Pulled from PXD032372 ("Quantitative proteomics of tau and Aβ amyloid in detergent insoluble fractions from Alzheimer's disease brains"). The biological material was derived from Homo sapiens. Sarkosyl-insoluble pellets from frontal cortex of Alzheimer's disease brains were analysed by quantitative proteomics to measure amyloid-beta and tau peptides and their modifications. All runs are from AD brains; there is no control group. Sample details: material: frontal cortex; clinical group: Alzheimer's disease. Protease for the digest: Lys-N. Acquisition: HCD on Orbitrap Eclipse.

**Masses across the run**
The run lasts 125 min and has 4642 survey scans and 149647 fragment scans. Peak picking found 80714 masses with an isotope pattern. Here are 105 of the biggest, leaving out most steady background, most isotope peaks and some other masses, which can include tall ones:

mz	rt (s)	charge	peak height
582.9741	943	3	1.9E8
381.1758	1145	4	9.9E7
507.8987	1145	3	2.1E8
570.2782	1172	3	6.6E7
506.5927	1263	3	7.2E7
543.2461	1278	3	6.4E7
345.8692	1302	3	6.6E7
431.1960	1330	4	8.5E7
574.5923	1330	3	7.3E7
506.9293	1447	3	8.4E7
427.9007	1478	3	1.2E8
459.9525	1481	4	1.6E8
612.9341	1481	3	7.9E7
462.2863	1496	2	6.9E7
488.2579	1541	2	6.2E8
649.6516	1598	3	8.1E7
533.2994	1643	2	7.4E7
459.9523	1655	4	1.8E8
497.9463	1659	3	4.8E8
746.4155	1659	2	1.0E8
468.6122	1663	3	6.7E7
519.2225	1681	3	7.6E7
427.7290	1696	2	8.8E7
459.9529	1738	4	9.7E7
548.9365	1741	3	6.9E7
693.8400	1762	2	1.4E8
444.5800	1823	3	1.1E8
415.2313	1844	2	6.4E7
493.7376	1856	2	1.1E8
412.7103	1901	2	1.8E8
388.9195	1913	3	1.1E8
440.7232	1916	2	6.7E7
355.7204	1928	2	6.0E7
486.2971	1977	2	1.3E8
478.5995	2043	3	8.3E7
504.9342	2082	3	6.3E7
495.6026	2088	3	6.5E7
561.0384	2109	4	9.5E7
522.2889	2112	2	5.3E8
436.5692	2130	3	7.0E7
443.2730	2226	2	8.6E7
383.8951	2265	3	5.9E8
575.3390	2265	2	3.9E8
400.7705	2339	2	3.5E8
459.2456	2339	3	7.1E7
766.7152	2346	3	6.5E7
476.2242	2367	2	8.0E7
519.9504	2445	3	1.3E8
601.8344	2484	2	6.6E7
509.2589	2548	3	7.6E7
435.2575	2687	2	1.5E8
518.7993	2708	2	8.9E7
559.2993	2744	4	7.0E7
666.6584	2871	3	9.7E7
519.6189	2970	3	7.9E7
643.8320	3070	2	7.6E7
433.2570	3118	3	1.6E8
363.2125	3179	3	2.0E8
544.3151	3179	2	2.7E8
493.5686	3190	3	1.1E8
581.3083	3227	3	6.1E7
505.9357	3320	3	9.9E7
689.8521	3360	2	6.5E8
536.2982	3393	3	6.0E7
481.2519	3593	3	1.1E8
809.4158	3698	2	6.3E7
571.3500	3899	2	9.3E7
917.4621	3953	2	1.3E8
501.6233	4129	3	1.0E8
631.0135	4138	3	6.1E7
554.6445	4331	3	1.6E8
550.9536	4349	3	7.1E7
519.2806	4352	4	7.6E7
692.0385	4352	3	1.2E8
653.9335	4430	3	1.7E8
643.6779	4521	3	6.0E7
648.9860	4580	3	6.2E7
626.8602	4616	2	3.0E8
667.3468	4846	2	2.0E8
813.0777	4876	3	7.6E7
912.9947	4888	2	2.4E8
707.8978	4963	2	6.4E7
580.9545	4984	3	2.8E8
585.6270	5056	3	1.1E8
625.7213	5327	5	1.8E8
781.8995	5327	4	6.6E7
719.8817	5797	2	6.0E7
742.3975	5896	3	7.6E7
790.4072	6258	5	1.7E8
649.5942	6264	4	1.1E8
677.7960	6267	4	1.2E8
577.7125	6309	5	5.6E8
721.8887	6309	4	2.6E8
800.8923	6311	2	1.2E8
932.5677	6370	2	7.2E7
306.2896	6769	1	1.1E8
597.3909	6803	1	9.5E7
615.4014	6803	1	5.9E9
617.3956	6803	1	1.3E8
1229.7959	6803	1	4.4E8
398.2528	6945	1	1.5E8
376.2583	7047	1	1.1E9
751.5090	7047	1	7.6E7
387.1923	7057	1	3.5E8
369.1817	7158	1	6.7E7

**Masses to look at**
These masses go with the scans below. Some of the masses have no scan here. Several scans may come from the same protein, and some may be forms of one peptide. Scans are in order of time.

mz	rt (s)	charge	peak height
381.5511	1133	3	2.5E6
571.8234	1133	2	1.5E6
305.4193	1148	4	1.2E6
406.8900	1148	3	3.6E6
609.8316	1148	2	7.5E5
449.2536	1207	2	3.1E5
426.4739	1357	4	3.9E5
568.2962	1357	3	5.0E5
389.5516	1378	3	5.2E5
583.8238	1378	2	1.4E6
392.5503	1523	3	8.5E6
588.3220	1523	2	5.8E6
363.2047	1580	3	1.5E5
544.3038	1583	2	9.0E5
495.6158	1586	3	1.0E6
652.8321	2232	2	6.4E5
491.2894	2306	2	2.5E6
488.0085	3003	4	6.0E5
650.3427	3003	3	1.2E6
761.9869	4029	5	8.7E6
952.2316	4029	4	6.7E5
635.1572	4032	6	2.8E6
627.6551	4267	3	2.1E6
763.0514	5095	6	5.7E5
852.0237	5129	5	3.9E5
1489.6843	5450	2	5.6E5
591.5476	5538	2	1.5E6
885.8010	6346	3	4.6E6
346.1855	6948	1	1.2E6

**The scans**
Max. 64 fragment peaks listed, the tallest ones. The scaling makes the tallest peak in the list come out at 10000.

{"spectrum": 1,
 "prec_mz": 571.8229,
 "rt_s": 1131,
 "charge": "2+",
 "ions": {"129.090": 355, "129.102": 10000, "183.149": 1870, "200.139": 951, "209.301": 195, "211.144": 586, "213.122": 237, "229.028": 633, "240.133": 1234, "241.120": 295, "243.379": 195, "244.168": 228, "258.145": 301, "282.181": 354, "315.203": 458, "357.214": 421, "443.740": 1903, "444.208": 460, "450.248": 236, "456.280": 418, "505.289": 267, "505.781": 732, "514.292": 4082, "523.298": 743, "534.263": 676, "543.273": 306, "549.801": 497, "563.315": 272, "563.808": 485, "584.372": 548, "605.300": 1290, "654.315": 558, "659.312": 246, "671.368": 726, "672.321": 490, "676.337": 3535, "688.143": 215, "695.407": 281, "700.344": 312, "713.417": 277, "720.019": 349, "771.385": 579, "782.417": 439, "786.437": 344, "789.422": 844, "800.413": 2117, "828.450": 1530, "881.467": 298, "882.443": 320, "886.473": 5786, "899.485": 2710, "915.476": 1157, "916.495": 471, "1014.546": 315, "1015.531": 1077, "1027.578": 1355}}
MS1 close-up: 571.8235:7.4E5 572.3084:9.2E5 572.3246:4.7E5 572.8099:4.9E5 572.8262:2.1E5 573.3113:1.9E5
Suggested sequence: KVEVKEDAKP
Reliability: 0.99
Source protein: Neurofilament heavy polypeptide (NEFH, P12036)
Peak identities: b2-NH3 = 211.144, y2 = 244.168, y3 = 315.203, b3 = 357.214, KEDA internal = 444.208, b8 2+ = 450.248, b4 = 456.280, b9-H2O 2+ = 505.289, b9-NH3 2+ = 505.781, b9 2+ = 514.292, precursor-NH3 2+ = 563.315, b5 = 584.372, b6-H2O = 695.407, b6 = 713.417, y7 = 786.437, b7 = 828.450, b8-H2O = 881.467, b8 = 899.485, y8 = 915.476, y9 = 1014.546, b9 = 1027.578

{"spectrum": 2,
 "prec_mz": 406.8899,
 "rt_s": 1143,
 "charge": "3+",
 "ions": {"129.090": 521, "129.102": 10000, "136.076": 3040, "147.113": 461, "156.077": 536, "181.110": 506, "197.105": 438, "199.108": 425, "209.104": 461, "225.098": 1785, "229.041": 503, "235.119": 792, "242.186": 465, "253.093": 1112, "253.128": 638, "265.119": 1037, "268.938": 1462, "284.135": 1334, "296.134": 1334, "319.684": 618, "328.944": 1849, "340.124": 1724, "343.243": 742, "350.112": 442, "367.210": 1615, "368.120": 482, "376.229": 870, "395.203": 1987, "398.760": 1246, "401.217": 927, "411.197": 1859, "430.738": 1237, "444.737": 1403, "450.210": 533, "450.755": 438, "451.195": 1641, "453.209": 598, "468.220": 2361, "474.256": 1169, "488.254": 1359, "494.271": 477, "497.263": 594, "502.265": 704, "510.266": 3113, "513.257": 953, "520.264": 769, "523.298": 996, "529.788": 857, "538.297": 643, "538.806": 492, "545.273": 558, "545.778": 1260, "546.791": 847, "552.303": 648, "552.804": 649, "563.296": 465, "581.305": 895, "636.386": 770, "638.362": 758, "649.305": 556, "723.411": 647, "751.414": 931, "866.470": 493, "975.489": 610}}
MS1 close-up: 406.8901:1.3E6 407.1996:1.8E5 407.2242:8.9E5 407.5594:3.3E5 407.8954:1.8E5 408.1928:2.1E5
Suggested sequence: KSHDLKVSAHP
Reliability: 0.99
Source protein: Tyrosine-protein phosphatase non-receptor type substrate 1 (SIRPA, P78324) (or a close relative)
Peak identities: b2-NH3 = 199.108, y2-H2O = 235.119, y2 = 253.128, SAH internal = 296.134, y6 2+ = 319.684, SHD internal = 340.124, y7 2+ = 376.229, VSAH internal = 395.203, precursor-NH3 3+ = 401.217, y4 = 411.197, b4-H2O = 450.210, b4-NH3 = 451.195, SHDL internal = 453.209, b4 = 468.220, HDLK internal = 494.271, y9 2+ = 502.265, y5 = 510.266, y10 2+ = 545.778, b10 2+ = 552.303, b10 2+ isotope = 552.804, b5-H2O = 563.296, b5 = 581.305, y6 = 638.362, y8 = 866.470

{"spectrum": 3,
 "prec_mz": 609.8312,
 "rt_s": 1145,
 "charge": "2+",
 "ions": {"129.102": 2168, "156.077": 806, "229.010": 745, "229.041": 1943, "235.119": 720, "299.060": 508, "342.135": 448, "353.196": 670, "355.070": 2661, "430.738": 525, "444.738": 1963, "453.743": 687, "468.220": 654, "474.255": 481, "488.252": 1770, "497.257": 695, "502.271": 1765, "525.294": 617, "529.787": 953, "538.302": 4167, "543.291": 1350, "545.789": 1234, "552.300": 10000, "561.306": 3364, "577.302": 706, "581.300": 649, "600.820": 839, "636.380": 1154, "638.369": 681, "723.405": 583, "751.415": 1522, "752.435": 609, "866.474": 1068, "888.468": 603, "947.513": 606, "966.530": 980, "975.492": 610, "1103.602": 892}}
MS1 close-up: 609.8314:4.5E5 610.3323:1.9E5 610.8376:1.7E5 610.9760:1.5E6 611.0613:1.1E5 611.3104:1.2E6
The same neutral mass as scan 2, at another charge and at about the same time. Recurring here: that scan's b4, b5, b10 2+, y6, y8, y9 2+ and y10 2+.
Suggested sequence: KSHDLKVSAHP
Reliability: 0.99
Source protein: Tyrosine-protein phosphatase non-receptor type substrate 1 (SIRPA, P78324) (or a close relative)
Peak identities: y2-H2O = 235.119, b3 = 353.196, b4 = 468.220, y9 2+ = 502.271, b10-H2O 2+ = 543.291, y10 2+ = 545.789, b10 2+ = 552.300, b5 = 581.300, precursor-H2O 2+ = 600.820, y6 = 638.369, y8 = 866.474, b9 = 966.530, b10 = 1103.602

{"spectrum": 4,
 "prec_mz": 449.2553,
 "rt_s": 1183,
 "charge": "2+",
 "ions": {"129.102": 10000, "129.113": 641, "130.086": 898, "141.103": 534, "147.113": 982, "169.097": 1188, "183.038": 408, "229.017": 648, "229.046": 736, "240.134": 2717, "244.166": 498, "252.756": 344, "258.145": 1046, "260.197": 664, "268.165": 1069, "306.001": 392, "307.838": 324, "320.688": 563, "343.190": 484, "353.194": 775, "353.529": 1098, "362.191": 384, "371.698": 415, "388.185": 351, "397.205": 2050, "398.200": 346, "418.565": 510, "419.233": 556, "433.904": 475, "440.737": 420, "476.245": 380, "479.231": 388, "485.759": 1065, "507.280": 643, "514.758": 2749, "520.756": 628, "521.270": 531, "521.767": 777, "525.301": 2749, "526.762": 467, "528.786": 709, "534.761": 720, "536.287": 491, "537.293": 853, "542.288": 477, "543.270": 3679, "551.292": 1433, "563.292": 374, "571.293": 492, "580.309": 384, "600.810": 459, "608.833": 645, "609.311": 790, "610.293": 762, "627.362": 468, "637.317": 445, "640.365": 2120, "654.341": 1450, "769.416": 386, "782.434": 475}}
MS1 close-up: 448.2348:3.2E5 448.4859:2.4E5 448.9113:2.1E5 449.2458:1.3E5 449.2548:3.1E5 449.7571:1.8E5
Suggested sequence: KEPAVEKP
Reliability: 0.99
Source protein: Neurofilament heavy polypeptide (NEFH, P12036)
Peak identities: b2-H2O = 240.134, y2 = 244.166, b2 = 258.145, PAV internal = 268.165, y6 2+ = 320.688, EPAV internal = 397.205, precursor-NH3 2+ = 440.737, b5 = 525.301, b6-NH3 = 637.317, y6 = 640.365, b6 = 654.341, y7 = 769.416, b7 = 782.434

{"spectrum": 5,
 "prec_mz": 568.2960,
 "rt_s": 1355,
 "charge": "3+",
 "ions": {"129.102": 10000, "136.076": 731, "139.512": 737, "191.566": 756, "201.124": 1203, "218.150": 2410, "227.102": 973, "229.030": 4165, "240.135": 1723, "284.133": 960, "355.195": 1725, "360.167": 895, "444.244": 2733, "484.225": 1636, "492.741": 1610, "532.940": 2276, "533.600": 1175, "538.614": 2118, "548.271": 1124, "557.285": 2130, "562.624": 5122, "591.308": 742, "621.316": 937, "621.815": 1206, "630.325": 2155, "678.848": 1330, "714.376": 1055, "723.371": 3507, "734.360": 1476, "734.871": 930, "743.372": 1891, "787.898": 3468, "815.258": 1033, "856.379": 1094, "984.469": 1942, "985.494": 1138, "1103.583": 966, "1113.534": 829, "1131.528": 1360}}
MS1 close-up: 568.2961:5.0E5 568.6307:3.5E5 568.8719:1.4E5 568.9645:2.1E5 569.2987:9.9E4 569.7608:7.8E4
Suggested sequence: KEEARSPADKFPEKA
Reliability: 0.99
Source protein: Neurofilament heavy polypeptide (NEFH, P12036)
Peak identities: y2-NH3 = 201.124, y2 = 218.150, PE internal = 227.102, b2-H2O = 240.135, PEK internal = 355.195, y4 = 444.244, b9-NH3 2+ = 484.225, b9 2+ = 492.741, b10-NH3 2+ = 548.271, precursor-NH3 3+ = 562.624, y5 = 591.308, b11-H2O 2+ = 621.316, b11-NH3 2+ = 621.815, b11 2+ = 630.325, b12 2+ = 678.848, y13-H2O 2+ = 714.376, y13 2+ = 723.371, b13-H2O 2+ = 734.360, b13-NH3 2+ = 734.871, b13 2+ = 743.372, y14 2+ = 787.898, b9 = 984.469, y9-NH3 = 985.494

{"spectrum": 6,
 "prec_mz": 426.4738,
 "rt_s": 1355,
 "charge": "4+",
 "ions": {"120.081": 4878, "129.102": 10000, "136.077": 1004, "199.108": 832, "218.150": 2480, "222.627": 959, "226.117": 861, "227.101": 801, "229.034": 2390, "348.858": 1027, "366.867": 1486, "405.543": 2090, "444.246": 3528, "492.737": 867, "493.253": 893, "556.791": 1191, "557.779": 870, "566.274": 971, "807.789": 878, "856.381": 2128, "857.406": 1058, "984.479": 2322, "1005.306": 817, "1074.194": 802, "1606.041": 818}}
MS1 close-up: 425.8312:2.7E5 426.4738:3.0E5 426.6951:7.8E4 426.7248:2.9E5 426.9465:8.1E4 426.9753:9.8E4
The same neutral mass as scan 5, at another charge and at about the same time. The peaks in common include scan 5's b9, b9 2+, y2 and y4.
Suggested sequence: KEEARSPADKFPEKA
Reliability: 0.90
Source protein: Neurofilament heavy polypeptide (NEFH, P12036)
Peak identities: Imm-F = 120.081, y2 = 218.150, y4 2+ = 222.627, y4 = 444.246, b9 2+ = 492.737, y9-NH3 2+ = 493.253, b10 2+ = 556.791, b9 = 984.479

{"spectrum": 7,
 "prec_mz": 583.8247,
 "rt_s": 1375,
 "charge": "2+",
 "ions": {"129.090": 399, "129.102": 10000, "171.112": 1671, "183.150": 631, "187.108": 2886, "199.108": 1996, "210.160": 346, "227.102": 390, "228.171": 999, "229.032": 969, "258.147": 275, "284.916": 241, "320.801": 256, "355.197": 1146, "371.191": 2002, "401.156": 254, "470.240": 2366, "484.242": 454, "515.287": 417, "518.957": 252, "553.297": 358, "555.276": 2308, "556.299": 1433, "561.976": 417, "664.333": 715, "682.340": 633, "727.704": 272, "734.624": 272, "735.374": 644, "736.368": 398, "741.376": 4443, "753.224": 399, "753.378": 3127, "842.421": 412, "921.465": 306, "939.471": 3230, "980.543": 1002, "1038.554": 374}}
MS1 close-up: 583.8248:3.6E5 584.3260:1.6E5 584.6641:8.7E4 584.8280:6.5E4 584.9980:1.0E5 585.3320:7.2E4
Suggested sequence: KVPTPEKEAPA
Reliability: 0.99
Source protein: Neurofilament heavy polypeptide (NEFH, P12036)
Peak identities: y2 = 187.108, b2-H2O = 210.160, b2 = 228.171, y3 = 258.147, PEK internal = 355.197, y7 2+ = 371.191, y9 2+ = 470.240, PEKE internal = 484.242, y5 = 515.287, PTPEK internal = 553.297, PEKEA internal = 555.276, PTPEKE internal = 682.340, y7 = 741.376, y8 = 842.421, y9-H2O = 921.465, y9 = 939.471, b9 = 980.543, y10 = 1038.554

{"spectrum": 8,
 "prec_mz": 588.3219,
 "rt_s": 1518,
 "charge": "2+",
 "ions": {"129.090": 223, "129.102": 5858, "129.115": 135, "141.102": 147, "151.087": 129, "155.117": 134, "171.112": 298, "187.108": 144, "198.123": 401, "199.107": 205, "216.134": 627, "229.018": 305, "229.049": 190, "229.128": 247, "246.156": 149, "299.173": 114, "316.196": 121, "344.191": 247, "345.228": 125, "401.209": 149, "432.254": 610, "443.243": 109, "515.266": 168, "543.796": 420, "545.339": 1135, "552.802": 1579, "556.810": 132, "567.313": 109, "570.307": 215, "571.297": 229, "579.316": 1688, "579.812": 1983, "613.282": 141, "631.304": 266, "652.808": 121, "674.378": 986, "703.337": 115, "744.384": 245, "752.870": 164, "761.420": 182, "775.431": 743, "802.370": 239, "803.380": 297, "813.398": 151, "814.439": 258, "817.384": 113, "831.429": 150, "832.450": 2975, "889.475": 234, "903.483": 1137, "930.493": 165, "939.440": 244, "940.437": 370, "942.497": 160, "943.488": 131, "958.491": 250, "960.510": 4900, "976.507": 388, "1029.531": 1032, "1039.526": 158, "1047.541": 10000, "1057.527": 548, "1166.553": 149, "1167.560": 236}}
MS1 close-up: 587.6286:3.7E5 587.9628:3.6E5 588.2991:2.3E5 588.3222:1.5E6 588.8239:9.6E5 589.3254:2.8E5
Suggested sequence: KSGAGTELSVRA
Reliability: 0.99
Source protein: Tyrosine-protein phosphatase non-receptor type substrate 1 (SIRPA, P78324) (or a close relative)
Peak identities: Imm-R = 129.115, SV internal = 187.108, b2-H2O = 198.123, b2-NH3 = 199.107, b2 = 216.134, y2-NH3 = 229.128, y2 = 246.156, a4 = 316.196, b4 = 344.191, y3 = 345.228, b5 = 401.209, y4 = 432.254, y9-H2O 2+ = 443.243, y11-H2O 2+ = 515.266, b11 2+ = 543.796, y5 = 545.339, precursor-H2O 2+ = 579.316, precursor-NH3 2+ = 579.812, b7-H2O = 613.282, b7 = 631.304, y6 = 674.378, b8 = 744.384, y7 = 775.431, b9-H2O = 813.398, y8-H2O = 814.439, b9 = 831.429, y8 = 832.450, y9 = 903.483, b10 = 930.493, y10-H2O = 942.497, y10-NH3 = 943.488, y10 = 960.510, y11-H2O = 1029.531, y11 = 1047.541

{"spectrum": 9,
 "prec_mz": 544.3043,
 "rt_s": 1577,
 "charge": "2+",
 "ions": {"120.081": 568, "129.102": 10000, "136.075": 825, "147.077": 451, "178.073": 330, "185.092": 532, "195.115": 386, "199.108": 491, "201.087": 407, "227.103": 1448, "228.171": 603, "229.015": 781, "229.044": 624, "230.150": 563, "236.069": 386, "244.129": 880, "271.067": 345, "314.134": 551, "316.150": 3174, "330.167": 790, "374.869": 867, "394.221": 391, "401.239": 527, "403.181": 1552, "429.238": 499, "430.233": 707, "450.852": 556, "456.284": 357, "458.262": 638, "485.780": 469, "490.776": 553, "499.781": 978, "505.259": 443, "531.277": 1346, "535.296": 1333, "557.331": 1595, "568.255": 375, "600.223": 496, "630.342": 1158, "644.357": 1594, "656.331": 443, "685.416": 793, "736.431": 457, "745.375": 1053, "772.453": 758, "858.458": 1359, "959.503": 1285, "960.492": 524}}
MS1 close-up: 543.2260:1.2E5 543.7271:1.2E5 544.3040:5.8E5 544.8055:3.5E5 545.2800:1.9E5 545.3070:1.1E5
Suggested sequence: KTLDVKSPEA
Reliability: 0.99
Source protein: Neurofilament heavy polypeptide (NEFH, P12036)
Peak identities: y2-H2O = 201.087, b2 = 230.150, SPE internal = 314.134, y3 = 316.150, TLD internal = 330.167, y4 = 403.181, DVKS internal = 430.233, LDVK internal = 456.284, b4 = 458.262, b9-H2O 2+ = 490.776, b9 2+ = 499.781, y5 = 531.277, precursor-H2O 2+ = 535.296, b5 = 557.331, y6 = 630.342, b6 = 685.416, y7 = 745.375, b7 = 772.453, y8 = 858.458, y9 = 959.503

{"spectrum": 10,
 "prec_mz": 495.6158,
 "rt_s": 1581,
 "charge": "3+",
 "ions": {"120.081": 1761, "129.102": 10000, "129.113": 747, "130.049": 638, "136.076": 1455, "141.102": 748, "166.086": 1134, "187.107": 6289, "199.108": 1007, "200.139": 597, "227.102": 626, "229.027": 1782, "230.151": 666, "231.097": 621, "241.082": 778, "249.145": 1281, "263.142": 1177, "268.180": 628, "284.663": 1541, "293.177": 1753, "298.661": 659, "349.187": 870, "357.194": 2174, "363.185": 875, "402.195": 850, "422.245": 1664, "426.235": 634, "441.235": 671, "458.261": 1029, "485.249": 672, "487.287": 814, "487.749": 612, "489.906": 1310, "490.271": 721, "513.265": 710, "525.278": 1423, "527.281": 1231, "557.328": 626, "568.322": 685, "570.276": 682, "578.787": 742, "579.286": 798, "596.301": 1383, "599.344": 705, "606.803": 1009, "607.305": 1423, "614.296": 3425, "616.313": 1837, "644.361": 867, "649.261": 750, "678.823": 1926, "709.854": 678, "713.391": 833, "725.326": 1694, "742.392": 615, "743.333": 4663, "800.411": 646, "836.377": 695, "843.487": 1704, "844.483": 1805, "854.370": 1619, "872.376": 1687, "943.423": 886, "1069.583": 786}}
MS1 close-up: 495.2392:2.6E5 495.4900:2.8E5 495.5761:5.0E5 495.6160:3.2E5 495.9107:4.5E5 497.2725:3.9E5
Compared with scan 9, this peptide measures about 397.23 Da heavier. The peaks in common include that scan's b2, b4 and b5. Moved by the same mass: that scan's y3 to 713.391 (y7 here), y4 to 800.411 (y8 here).
Suggested sequence: KTLDVKSPEAKTPA
Reliability: 0.99
Source protein: Neurofilament heavy polypeptide (NEFH, P12036)
Peak identities: y2 = 187.107, b2 = 230.151, y7 2+ = 357.194, b4-NH3 = 441.235, b4 = 458.261, y5 = 487.287, b5 = 557.328, b11 2+ = 599.344, y7 = 713.391, y8 = 800.411, b10 = 1069.583

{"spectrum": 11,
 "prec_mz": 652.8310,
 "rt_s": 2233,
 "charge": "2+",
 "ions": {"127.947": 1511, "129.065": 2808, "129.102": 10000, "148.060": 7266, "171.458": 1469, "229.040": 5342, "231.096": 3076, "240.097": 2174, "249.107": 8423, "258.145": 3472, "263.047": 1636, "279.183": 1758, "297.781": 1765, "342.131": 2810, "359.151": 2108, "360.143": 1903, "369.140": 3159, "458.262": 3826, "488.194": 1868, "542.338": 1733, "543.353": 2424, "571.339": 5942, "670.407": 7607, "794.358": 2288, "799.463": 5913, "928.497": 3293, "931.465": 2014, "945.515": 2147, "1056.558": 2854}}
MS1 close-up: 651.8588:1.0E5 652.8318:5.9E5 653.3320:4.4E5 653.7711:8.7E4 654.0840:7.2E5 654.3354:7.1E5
Suggested sequence: KETVIVEEQTE
Reliability: 0.99
Source protein: Neurofilament heavy polypeptide (NEFH, P12036)
Peak identities: y1 = 148.060, y2-H2O = 231.096, y2 = 249.107, b2 = 258.145, y3-H2O = 359.151, y3-NH3 = 360.143, b4 = 458.262, y4-H2O = 488.194, a5 = 543.353, b5 = 571.339, b6 = 670.407, b7 = 799.463, b8 = 928.497, b9 = 1056.558

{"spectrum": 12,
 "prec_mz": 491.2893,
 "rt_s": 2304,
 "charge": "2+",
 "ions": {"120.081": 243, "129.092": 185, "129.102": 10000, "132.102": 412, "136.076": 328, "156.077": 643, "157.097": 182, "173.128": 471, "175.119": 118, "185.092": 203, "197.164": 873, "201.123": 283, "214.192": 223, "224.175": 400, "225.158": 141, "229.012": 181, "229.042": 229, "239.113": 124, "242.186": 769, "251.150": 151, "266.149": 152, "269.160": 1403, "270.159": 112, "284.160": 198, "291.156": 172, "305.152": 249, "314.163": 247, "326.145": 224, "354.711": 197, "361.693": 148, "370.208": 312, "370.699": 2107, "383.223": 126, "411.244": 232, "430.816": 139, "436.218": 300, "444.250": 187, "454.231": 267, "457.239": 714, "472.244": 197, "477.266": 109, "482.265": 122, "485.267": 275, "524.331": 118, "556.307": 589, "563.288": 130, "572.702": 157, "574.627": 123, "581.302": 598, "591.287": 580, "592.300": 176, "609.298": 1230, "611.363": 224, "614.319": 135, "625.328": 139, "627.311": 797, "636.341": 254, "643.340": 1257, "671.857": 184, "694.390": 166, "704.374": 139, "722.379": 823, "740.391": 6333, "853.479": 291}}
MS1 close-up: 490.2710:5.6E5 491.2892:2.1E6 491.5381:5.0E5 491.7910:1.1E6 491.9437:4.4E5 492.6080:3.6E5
Suggested sequence: KIPSVSTHI
Reliability: 0.99
Source protein: Neurofilament heavy polypeptide (NEFH, P12036)
Peak identities: y1 = 132.102, PS-CO internal = 157.097, PS internal = 185.092, a2 = 214.192, b2-H2O = 224.175, b2-NH3 = 225.158, TH internal = 239.113, b2 = 242.186, y2-H2O = 251.150, PSV-H2O internal = 266.149, y2 = 269.160, PSV internal = 284.160, STH internal = 326.145, y7-H2O 2+ = 361.693, y3 = 370.208, y7 2+ = 370.699, y4 = 457.239, y5 = 556.307, PSVSTH internal = 609.298, y6-H2O = 625.328, y6 = 643.340, y7-H2O = 722.379, y7 = 740.391, y8 = 853.479

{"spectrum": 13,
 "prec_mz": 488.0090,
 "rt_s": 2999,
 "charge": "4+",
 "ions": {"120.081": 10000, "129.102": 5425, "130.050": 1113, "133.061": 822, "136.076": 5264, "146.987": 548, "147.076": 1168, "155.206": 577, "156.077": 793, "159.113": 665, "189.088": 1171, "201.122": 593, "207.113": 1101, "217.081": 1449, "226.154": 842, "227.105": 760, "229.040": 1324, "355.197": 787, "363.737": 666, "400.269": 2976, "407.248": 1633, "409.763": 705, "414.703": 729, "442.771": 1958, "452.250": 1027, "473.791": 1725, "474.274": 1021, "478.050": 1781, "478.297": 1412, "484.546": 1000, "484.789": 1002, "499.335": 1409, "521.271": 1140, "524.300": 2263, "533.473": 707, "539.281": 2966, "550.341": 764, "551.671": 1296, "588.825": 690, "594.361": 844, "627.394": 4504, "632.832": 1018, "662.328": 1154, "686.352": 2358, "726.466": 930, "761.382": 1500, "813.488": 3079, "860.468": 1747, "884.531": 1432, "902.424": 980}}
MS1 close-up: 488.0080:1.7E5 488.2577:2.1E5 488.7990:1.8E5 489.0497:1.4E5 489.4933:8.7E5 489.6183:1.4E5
Suggested sequence: KPEPSFSEYASVQVPRK
Reliability: 0.99
Source protein: Tyrosine-protein phosphatase non-receptor type substrate 1 (SIRPA, P78324)
Peak identities: Imm-F = 120.081, y1-H2O = 129.102, Imm-Y = 136.076, SE-CO internal = 189.088, SE internal = 217.081, b2 = 226.154, PE internal = 227.105, b3 = 355.197, y6 2+ = 363.737, y3 = 400.269, y7 2+ = 407.248, y8 2+ = 442.771, b4 = 452.250, y4 = 499.335, b5-H2O = 521.271, y9 2+ = 524.300, b5 = 539.281, y10 2+ = 588.825, y5 = 627.394, b6 = 686.352, y6 = 726.466, y7 = 813.488, y8 = 884.531, b8 = 902.424

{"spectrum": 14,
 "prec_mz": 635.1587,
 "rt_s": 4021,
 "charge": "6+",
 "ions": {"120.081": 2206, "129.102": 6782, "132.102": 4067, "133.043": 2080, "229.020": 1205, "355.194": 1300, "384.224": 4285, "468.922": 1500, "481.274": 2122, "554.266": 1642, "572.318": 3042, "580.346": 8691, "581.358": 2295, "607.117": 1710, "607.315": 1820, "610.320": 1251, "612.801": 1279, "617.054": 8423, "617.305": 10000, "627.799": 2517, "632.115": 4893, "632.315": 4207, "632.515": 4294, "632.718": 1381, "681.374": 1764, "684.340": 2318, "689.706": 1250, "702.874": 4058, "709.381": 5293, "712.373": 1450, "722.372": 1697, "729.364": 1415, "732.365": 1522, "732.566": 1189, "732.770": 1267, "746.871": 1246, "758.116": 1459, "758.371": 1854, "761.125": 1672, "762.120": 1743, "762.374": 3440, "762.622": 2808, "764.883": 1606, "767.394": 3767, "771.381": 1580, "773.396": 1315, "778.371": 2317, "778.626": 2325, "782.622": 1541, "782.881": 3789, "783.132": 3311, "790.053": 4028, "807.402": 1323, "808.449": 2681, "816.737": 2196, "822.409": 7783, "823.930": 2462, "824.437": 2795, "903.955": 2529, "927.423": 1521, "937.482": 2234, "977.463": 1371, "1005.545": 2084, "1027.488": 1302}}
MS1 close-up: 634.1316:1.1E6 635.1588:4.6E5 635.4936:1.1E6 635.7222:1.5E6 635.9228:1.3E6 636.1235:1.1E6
Suggested sequence: KPSAPVVSGPAARATPQHTVSFTC(+57.02)ESHGFSPRDITL
Reliability: 0.60
Close rivals: none of these - 0.40
Source protein: Tyrosine-protein phosphatase non-receptor type substrate 1 (SIRPA, P78324) (or a close relative), if the peptide is right
Peak identities: Imm-F = 120.081, y1 = 132.102, Imm-C(cam) = 133.043, b4 = 384.224, b5 = 481.274, b6 = 580.346, precursor-NH3 6+ = 632.315, b17 2+ = 808.449, y16 2+ = 927.423, y9 = 1005.545, y18 2+ = 1027.488

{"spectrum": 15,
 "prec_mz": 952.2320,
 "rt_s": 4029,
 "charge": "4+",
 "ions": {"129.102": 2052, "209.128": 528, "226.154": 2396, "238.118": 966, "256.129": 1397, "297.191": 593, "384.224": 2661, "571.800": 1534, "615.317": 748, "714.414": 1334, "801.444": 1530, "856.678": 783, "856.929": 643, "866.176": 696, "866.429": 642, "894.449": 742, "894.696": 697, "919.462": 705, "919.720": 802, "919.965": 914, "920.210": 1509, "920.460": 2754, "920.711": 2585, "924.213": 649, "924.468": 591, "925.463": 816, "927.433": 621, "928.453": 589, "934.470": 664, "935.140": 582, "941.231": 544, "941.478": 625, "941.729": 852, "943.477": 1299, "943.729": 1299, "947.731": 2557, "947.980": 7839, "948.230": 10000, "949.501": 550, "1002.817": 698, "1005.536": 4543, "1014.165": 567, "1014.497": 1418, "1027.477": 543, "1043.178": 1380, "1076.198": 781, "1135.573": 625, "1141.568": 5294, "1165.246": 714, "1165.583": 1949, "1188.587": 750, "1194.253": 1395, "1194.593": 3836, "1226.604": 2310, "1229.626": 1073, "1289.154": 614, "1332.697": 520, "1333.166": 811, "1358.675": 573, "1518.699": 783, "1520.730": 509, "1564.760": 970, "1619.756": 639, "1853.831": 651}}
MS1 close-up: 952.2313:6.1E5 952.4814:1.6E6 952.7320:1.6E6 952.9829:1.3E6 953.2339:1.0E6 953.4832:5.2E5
Suggested sequence: KPSAPVVSGPAARATPQHTVSFTC(+57.02)ESHGFSPRDITL
Reliability: 0.90
Source protein: Tyrosine-protein phosphatase non-receptor type substrate 1 (SIRPA, P78324) (or a close relative)
Peak identities: b2-NH3 = 209.128, b2 = 226.154, PSA-H2O internal = 238.118, PSA internal = 256.129, b4 = 384.224, y10 2+ = 571.800, y11 2+ = 615.317, y6 = 714.414, y7 = 801.444, y35 4+ = 920.210, y35 4+ isotope = 920.460, y35 4+ 2nd isotope = 920.711, y16 2+ = 927.433, b27 3+ = 934.470, precursor-H2O 4+ = 947.731, precursor-NH3 4+ = 947.980, precursor-NH3 4+ isotope = 948.230, y9 = 1005.536, y28 3+ = 1014.165, y28 3+ isotope = 1014.497, y18 2+ = 1027.477, y29 3+ = 1043.178, y30 3+ = 1076.198, y32 3+ = 1141.568, y33 3+ = 1165.246, y33 3+ isotope = 1165.583, y34 3+ = 1194.253, y34 3+ isotope = 1194.593, y35 3+ = 1226.604, y11 = 1229.626, b25 2+ = 1289.154, y12 = 1358.675, y13 = 1518.699, y28 2+ = 1520.730, y14 = 1619.756, y16 = 1853.831

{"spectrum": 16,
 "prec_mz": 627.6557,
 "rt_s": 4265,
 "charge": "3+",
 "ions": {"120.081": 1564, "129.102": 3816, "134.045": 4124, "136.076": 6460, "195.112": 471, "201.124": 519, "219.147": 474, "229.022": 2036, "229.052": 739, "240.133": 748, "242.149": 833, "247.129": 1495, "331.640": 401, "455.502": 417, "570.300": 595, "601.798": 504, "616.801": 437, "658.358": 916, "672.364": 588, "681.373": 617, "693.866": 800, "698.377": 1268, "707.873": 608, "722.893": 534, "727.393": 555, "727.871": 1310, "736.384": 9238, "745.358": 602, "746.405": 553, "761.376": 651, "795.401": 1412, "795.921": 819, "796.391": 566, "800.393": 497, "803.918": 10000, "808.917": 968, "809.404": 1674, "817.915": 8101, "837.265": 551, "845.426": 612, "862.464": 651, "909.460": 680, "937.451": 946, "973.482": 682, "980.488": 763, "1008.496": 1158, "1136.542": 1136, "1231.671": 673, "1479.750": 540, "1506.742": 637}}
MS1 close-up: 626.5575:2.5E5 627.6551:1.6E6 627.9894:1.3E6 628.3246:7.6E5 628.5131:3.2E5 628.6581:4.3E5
Suggested sequence: KEQLQALNDRFAGYID
Reliability: 0.90
Source protein: Neurofilament heavy polypeptide (NEFH, P12036)
Peak identities: Imm-F = 120.081, y1 = 134.045, Imm-Y = 136.076, b2-H2O = 240.133, QL internal = 242.149, y2 = 247.129, b6 = 698.377, b12 2+ = 707.873, b13-NH3 2+ = 727.871, b13 2+ = 736.384, b14-H2O 2+ = 808.917, b14-NH3 2+ = 809.404, b14 2+ = 817.915

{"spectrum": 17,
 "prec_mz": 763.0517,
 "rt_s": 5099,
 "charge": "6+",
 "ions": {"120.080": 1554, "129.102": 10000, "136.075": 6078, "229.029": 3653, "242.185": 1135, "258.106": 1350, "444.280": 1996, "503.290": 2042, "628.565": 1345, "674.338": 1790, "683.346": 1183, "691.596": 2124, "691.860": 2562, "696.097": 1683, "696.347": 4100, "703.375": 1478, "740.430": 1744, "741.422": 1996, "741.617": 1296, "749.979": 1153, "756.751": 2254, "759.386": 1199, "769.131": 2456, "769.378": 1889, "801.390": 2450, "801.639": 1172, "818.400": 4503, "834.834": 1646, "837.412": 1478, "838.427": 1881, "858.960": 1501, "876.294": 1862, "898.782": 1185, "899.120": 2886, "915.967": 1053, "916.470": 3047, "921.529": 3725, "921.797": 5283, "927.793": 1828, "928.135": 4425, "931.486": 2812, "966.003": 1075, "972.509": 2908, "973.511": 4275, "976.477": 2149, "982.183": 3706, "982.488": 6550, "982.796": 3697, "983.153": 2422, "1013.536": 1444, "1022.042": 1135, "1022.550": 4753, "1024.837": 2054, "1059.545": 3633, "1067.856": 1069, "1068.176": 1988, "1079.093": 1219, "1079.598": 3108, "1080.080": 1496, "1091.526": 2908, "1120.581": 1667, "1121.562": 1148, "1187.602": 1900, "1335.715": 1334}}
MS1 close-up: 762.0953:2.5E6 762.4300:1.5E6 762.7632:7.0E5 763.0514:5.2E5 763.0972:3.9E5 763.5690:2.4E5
Suggested sequence: KSTKDSLERQRSELEDRHQADIASYQEAIQQLDAELRNT via the M+1 peak
Reliability: 0.85
Close rivals: none of these - 0.15
Source protein: Neurofilament heavy polypeptide (NEFH, P12036)
Peak identities: Imm-Y = 136.075, y4 = 503.290, y6 = 703.375, y7 = 818.400, b21 3+ = 837.412, b23 3+ = 898.782, b23 3+ isotope = 899.120, b24 3+ = 927.793, b24 3+ isotope = 928.135, y8 = 931.486, b26 3+ = 1024.837, y9 = 1059.545, b27 3+ = 1067.856, b28 3+ = 1091.526, y10 = 1187.602

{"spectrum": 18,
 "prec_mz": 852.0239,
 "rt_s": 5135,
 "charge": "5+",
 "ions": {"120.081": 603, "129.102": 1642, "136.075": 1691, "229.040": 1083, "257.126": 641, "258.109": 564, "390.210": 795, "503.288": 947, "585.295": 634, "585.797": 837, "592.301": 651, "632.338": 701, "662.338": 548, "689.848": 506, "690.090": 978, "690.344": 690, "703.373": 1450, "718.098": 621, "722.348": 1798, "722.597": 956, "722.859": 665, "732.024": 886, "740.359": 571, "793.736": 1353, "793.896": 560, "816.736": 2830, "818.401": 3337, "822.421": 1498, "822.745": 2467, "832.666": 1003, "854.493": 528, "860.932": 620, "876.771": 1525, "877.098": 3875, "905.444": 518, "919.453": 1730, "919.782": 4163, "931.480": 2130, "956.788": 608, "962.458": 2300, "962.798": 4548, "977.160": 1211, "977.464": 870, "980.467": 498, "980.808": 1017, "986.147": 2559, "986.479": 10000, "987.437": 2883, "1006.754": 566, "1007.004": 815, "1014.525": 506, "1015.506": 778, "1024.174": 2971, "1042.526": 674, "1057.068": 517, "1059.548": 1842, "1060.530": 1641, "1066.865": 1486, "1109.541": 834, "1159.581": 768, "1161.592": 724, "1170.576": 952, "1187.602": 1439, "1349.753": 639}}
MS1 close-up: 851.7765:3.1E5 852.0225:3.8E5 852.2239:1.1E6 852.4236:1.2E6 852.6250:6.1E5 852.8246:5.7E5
Suggested sequence: KDSLERQRSELEDRHQADIASYQEAIQQLDAELRNT
Reliability: 0.90
Source protein: Neurofilament heavy polypeptide (NEFH, P12036)
Peak identities: Imm-Y = 136.075, y3 = 390.210, y4 = 503.288, y10-H2O 2+ = 585.295, y10-NH3 2+ = 585.797, y5 = 632.338, y6 = 703.373, b18 3+ = 732.024, b13 2+ = 793.896, y7 = 818.401, b21 3+ = 822.421, b22 3+ = 876.771, b22 3+ isotope = 877.098, b23 3+ = 919.453, b23 3+ isotope = 919.782, y8 = 931.480, b24 3+ = 962.458, b24 3+ isotope = 962.798, b25 3+ = 986.147, y9-NH3 = 1042.526, y9 = 1059.548, y10-NH3 = 1170.576, y10 = 1187.602

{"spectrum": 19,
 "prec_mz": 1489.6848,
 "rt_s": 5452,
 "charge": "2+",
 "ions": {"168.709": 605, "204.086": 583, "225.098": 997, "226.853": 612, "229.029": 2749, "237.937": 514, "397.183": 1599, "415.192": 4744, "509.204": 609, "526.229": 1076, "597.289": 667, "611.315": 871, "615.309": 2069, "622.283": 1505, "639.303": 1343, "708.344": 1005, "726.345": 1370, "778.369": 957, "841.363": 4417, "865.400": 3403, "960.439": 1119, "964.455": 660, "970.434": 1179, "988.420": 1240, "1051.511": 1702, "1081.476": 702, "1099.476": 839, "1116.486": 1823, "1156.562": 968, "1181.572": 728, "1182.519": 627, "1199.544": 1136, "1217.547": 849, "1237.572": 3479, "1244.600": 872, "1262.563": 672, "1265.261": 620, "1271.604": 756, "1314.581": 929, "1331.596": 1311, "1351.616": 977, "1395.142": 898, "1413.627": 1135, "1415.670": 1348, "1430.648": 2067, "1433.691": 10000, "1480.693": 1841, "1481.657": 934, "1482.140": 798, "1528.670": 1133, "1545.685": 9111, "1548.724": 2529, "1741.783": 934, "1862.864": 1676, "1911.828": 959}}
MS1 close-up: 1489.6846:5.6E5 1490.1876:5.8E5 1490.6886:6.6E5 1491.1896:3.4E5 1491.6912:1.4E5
Suggested sequence: KN(-17.03)GNELSDFQTNVDPVGESVSYSIHSTA
Reliability: 0.35
Close rivals: KNGN(-17.03)ELSDFQTNVDPVGESVSYSIHSTA - 0.35; none of these - 0.30
The doubt is over which residue is modified.
Source protein: Tyrosine-protein phosphatase non-receptor type substrate 1 (SIRPA, P78324), if the peptide is right
Peak identities for the first candidate: HS internal = 225.098, b4 = 397.183, y4 = 415.192, b5-NH3 = 509.204, b5 = 526.229, y6-H2O = 597.289, a6 = 611.315, y6 = 615.309, b6-NH3 = 622.283, b6 = 639.303, b7-H2O = 708.344, b7 = 726.345, y7 = 778.369, b8 = 841.363, y8 = 865.400, a9 = 960.439, y9 = 964.455, b9-H2O = 970.434, b9 = 988.420, y10 = 1051.511, b10-NH3 = 1099.476, b10 = 1116.486, b22 2+ = 1182.519, b11-H2O = 1199.544, b11 = 1217.547, y12 = 1237.572, b12-NH3 = 1314.581, b12 = 1331.596, b13-NH3 = 1413.627, y14-H2O = 1415.670, b13 = 1430.648, y14 = 1433.691, precursor-H2O 2+ = 1480.693, b14-NH3 = 1528.670, b14 = 1545.685, y15 = 1548.724, b16 = 1741.783, y18 = 1862.864

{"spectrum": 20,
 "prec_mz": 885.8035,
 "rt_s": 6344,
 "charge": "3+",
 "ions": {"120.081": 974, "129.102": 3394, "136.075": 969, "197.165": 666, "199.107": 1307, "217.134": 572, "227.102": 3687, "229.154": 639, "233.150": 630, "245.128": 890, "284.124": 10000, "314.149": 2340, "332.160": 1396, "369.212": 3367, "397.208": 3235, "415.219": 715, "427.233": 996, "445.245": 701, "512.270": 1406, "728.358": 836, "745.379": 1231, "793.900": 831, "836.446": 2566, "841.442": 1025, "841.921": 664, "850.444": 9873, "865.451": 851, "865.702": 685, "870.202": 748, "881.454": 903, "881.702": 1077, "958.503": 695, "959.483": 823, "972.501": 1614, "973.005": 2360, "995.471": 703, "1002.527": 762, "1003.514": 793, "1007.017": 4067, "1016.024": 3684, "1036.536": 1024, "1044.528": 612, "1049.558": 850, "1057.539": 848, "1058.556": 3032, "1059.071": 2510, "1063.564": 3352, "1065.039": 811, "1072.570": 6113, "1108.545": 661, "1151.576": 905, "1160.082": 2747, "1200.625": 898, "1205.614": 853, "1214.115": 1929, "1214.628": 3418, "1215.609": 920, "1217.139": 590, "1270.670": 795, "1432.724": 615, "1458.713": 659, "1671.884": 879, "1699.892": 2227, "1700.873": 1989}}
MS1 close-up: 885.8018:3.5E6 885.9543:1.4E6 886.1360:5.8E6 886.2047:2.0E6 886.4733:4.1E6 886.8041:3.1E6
Suggested sequence: KLLEGEEC(+57.02)RIGFGPIPFSLPEGLP
Reliability: 0.90
Source protein: Neurofilament heavy polypeptide (NEFH, P12036)
Peak identities: Imm-F = 120.081, PE-CO internal = 199.107, PF-CO internal = 217.134, PE internal = 227.102, y2 = 229.154, PF internal = 245.128, PEG internal = 284.124, PFS-H2O internal = 314.149, PFS internal = 332.160, y4-H2O = 397.208, y4 = 415.219, IPFS internal = 445.245, y5 = 512.270, b13 2+ = 745.379, b14 2+ = 793.900, y8-H2O = 841.442, b15-NH3 2+ = 841.921, b15 2+ = 850.444, b17 2+ = 972.501, b17 2+ isotope = 973.005, b18-H2O 2+ = 1007.017, b18 2+ = 1016.024, b19-H2O 2+ = 1063.564, b19 2+ = 1072.570, b22-NH3 2+ = 1205.614, b22 2+ = 1214.115, b23 2+ = 1270.670, b12 = 1432.724, a15 = 1671.884, b15 = 1699.892

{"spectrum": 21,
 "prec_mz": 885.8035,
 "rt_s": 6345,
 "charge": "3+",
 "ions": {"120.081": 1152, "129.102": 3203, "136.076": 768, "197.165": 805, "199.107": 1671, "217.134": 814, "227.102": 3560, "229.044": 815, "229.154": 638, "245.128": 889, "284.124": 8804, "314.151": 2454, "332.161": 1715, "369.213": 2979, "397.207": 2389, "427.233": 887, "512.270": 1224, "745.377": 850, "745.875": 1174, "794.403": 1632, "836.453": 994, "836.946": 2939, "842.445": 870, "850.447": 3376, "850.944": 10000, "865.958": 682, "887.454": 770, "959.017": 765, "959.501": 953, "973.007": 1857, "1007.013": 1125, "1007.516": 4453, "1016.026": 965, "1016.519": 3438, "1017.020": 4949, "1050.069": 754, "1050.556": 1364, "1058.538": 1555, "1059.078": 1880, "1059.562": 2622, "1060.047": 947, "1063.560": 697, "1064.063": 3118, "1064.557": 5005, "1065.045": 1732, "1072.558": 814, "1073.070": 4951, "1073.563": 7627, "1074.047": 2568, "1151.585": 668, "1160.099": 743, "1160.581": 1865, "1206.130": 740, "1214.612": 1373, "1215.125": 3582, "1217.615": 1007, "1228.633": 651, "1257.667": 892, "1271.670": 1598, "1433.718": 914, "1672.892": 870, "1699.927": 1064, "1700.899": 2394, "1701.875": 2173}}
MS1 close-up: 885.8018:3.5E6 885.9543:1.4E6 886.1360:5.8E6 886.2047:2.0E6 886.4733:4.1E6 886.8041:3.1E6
Same precursor as scan 20 and at about the same time. Shared peaks include scan 20's b13 2+, b15 2+, b18 2+, b19 2+, y2 and y5.
Suggested sequence: KLLEGEEC(+57.02)RIGFGPIPFSLPEGLP
Reliability: 0.90
Source protein: Neurofilament heavy polypeptide (NEFH, P12036)
Peak identities: Imm-F = 120.081, y2 = 229.154, y4-H2O = 397.207, y5 = 512.270, b13 2+ = 745.377, b13 2+ isotope = 745.875, b15 2+ = 850.447, b18-H2O 2+ = 1007.013, b18-NH3 2+ = 1007.516, b18 2+ = 1016.026, b19-H2O 2+ = 1063.560, b19-NH3 2+ = 1064.063, b19-NH3 2+ isotope = 1064.557, b19 2+ = 1072.558, b10 = 1228.633

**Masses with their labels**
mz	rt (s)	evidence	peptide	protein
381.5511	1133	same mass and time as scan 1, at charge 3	KVEVKEDAKP	NEFH
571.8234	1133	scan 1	KVEVKEDAKP	NEFH
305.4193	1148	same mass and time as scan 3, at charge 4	KSHDLKVSAHP	SIRPA (or a close relative)
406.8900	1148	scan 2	KSHDLKVSAHP	SIRPA (or a close relative)
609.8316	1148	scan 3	KSHDLKVSAHP	SIRPA (or a close relative)
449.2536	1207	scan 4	KEPAVEKP	NEFH
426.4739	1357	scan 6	KEEARSPADKFPEKA	NEFH
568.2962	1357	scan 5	KEEARSPADKFPEKA	NEFH
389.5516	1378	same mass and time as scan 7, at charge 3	KVPTPEKEAPA	NEFH
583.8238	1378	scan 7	KVPTPEKEAPA	NEFH
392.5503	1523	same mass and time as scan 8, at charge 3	KSGAGTELSVRA	SIRPA (or a close relative)
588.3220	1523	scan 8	KSGAGTELSVRA	SIRPA (or a close relative)
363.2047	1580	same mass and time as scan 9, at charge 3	KTLDVKSPEA	NEFH
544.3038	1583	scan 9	KTLDVKSPEA	NEFH
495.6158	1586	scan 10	KTLDVKSPEAKTPA	NEFH
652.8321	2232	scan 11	KETVIVEEQTE	NEFH
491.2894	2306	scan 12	KIPSVSTHI	NEFH
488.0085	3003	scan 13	KPEPSFSEYASVQVPRK	SIRPA
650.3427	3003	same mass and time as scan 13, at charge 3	KPEPSFSEYASVQVPRK	SIRPA
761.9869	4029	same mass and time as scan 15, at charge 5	KPSAPVVSGPAARATPQHTVSFTC(+57.02)ESHGFSPRDITL	SIRPA (or a close relative)
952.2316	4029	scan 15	KPSAPVVSGPAARATPQHTVSFTC(+57.02)ESHGFSPRDITL	SIRPA (or a close relative)
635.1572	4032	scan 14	KPSAPVVSGPAARATPQHTVSFTC(+57.02)ESHGFSPRDITL (uncertain)	SIRPA (or a close relative), if the peptide is right
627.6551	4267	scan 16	KEQLQALNDRFAGYID	NEFH
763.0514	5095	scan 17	KSTKDSLERQRSELEDRHQADIASYQEAIQQLDAELRNT via the M+1 peak	NEFH
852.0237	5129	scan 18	KDSLERQRSELEDRHQADIASYQEAIQQLDAELRNT	NEFH
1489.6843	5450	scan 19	KN(-17.03)GNELSDFQTNVDPVGESVSYSIHSTA (only a guess)	SIRPA, if the peptide is right
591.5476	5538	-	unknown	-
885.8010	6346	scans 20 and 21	KLLEGEEC(+57.02)RIGFGPIPFSLPEGLP	NEFH
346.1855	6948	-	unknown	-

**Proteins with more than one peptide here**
- Scans 1, 4, 5, 6, 7, 9, 10, 11, 12, 16, 17, 18, 20 and 21: 12 peptides of Neurofilament heavy polypeptide (NEFH, P12036). These scans cover residues 98-113, 336-374, 404-436, 452-462, 757-785, 878-885 and 902-922 of its 1020 residues.
- Scans 2, 3, 8, 13 and 15: 4 peptides of Tyrosine-protein phosphatase non-receptor type substrate 1 (SIRPA, P78324). These scans cover residues 135-182, 343-353 and 488-504 of its 504 residues. 3 of the peptides could also come from a close relative. Scans 14 and 19 may belong here too.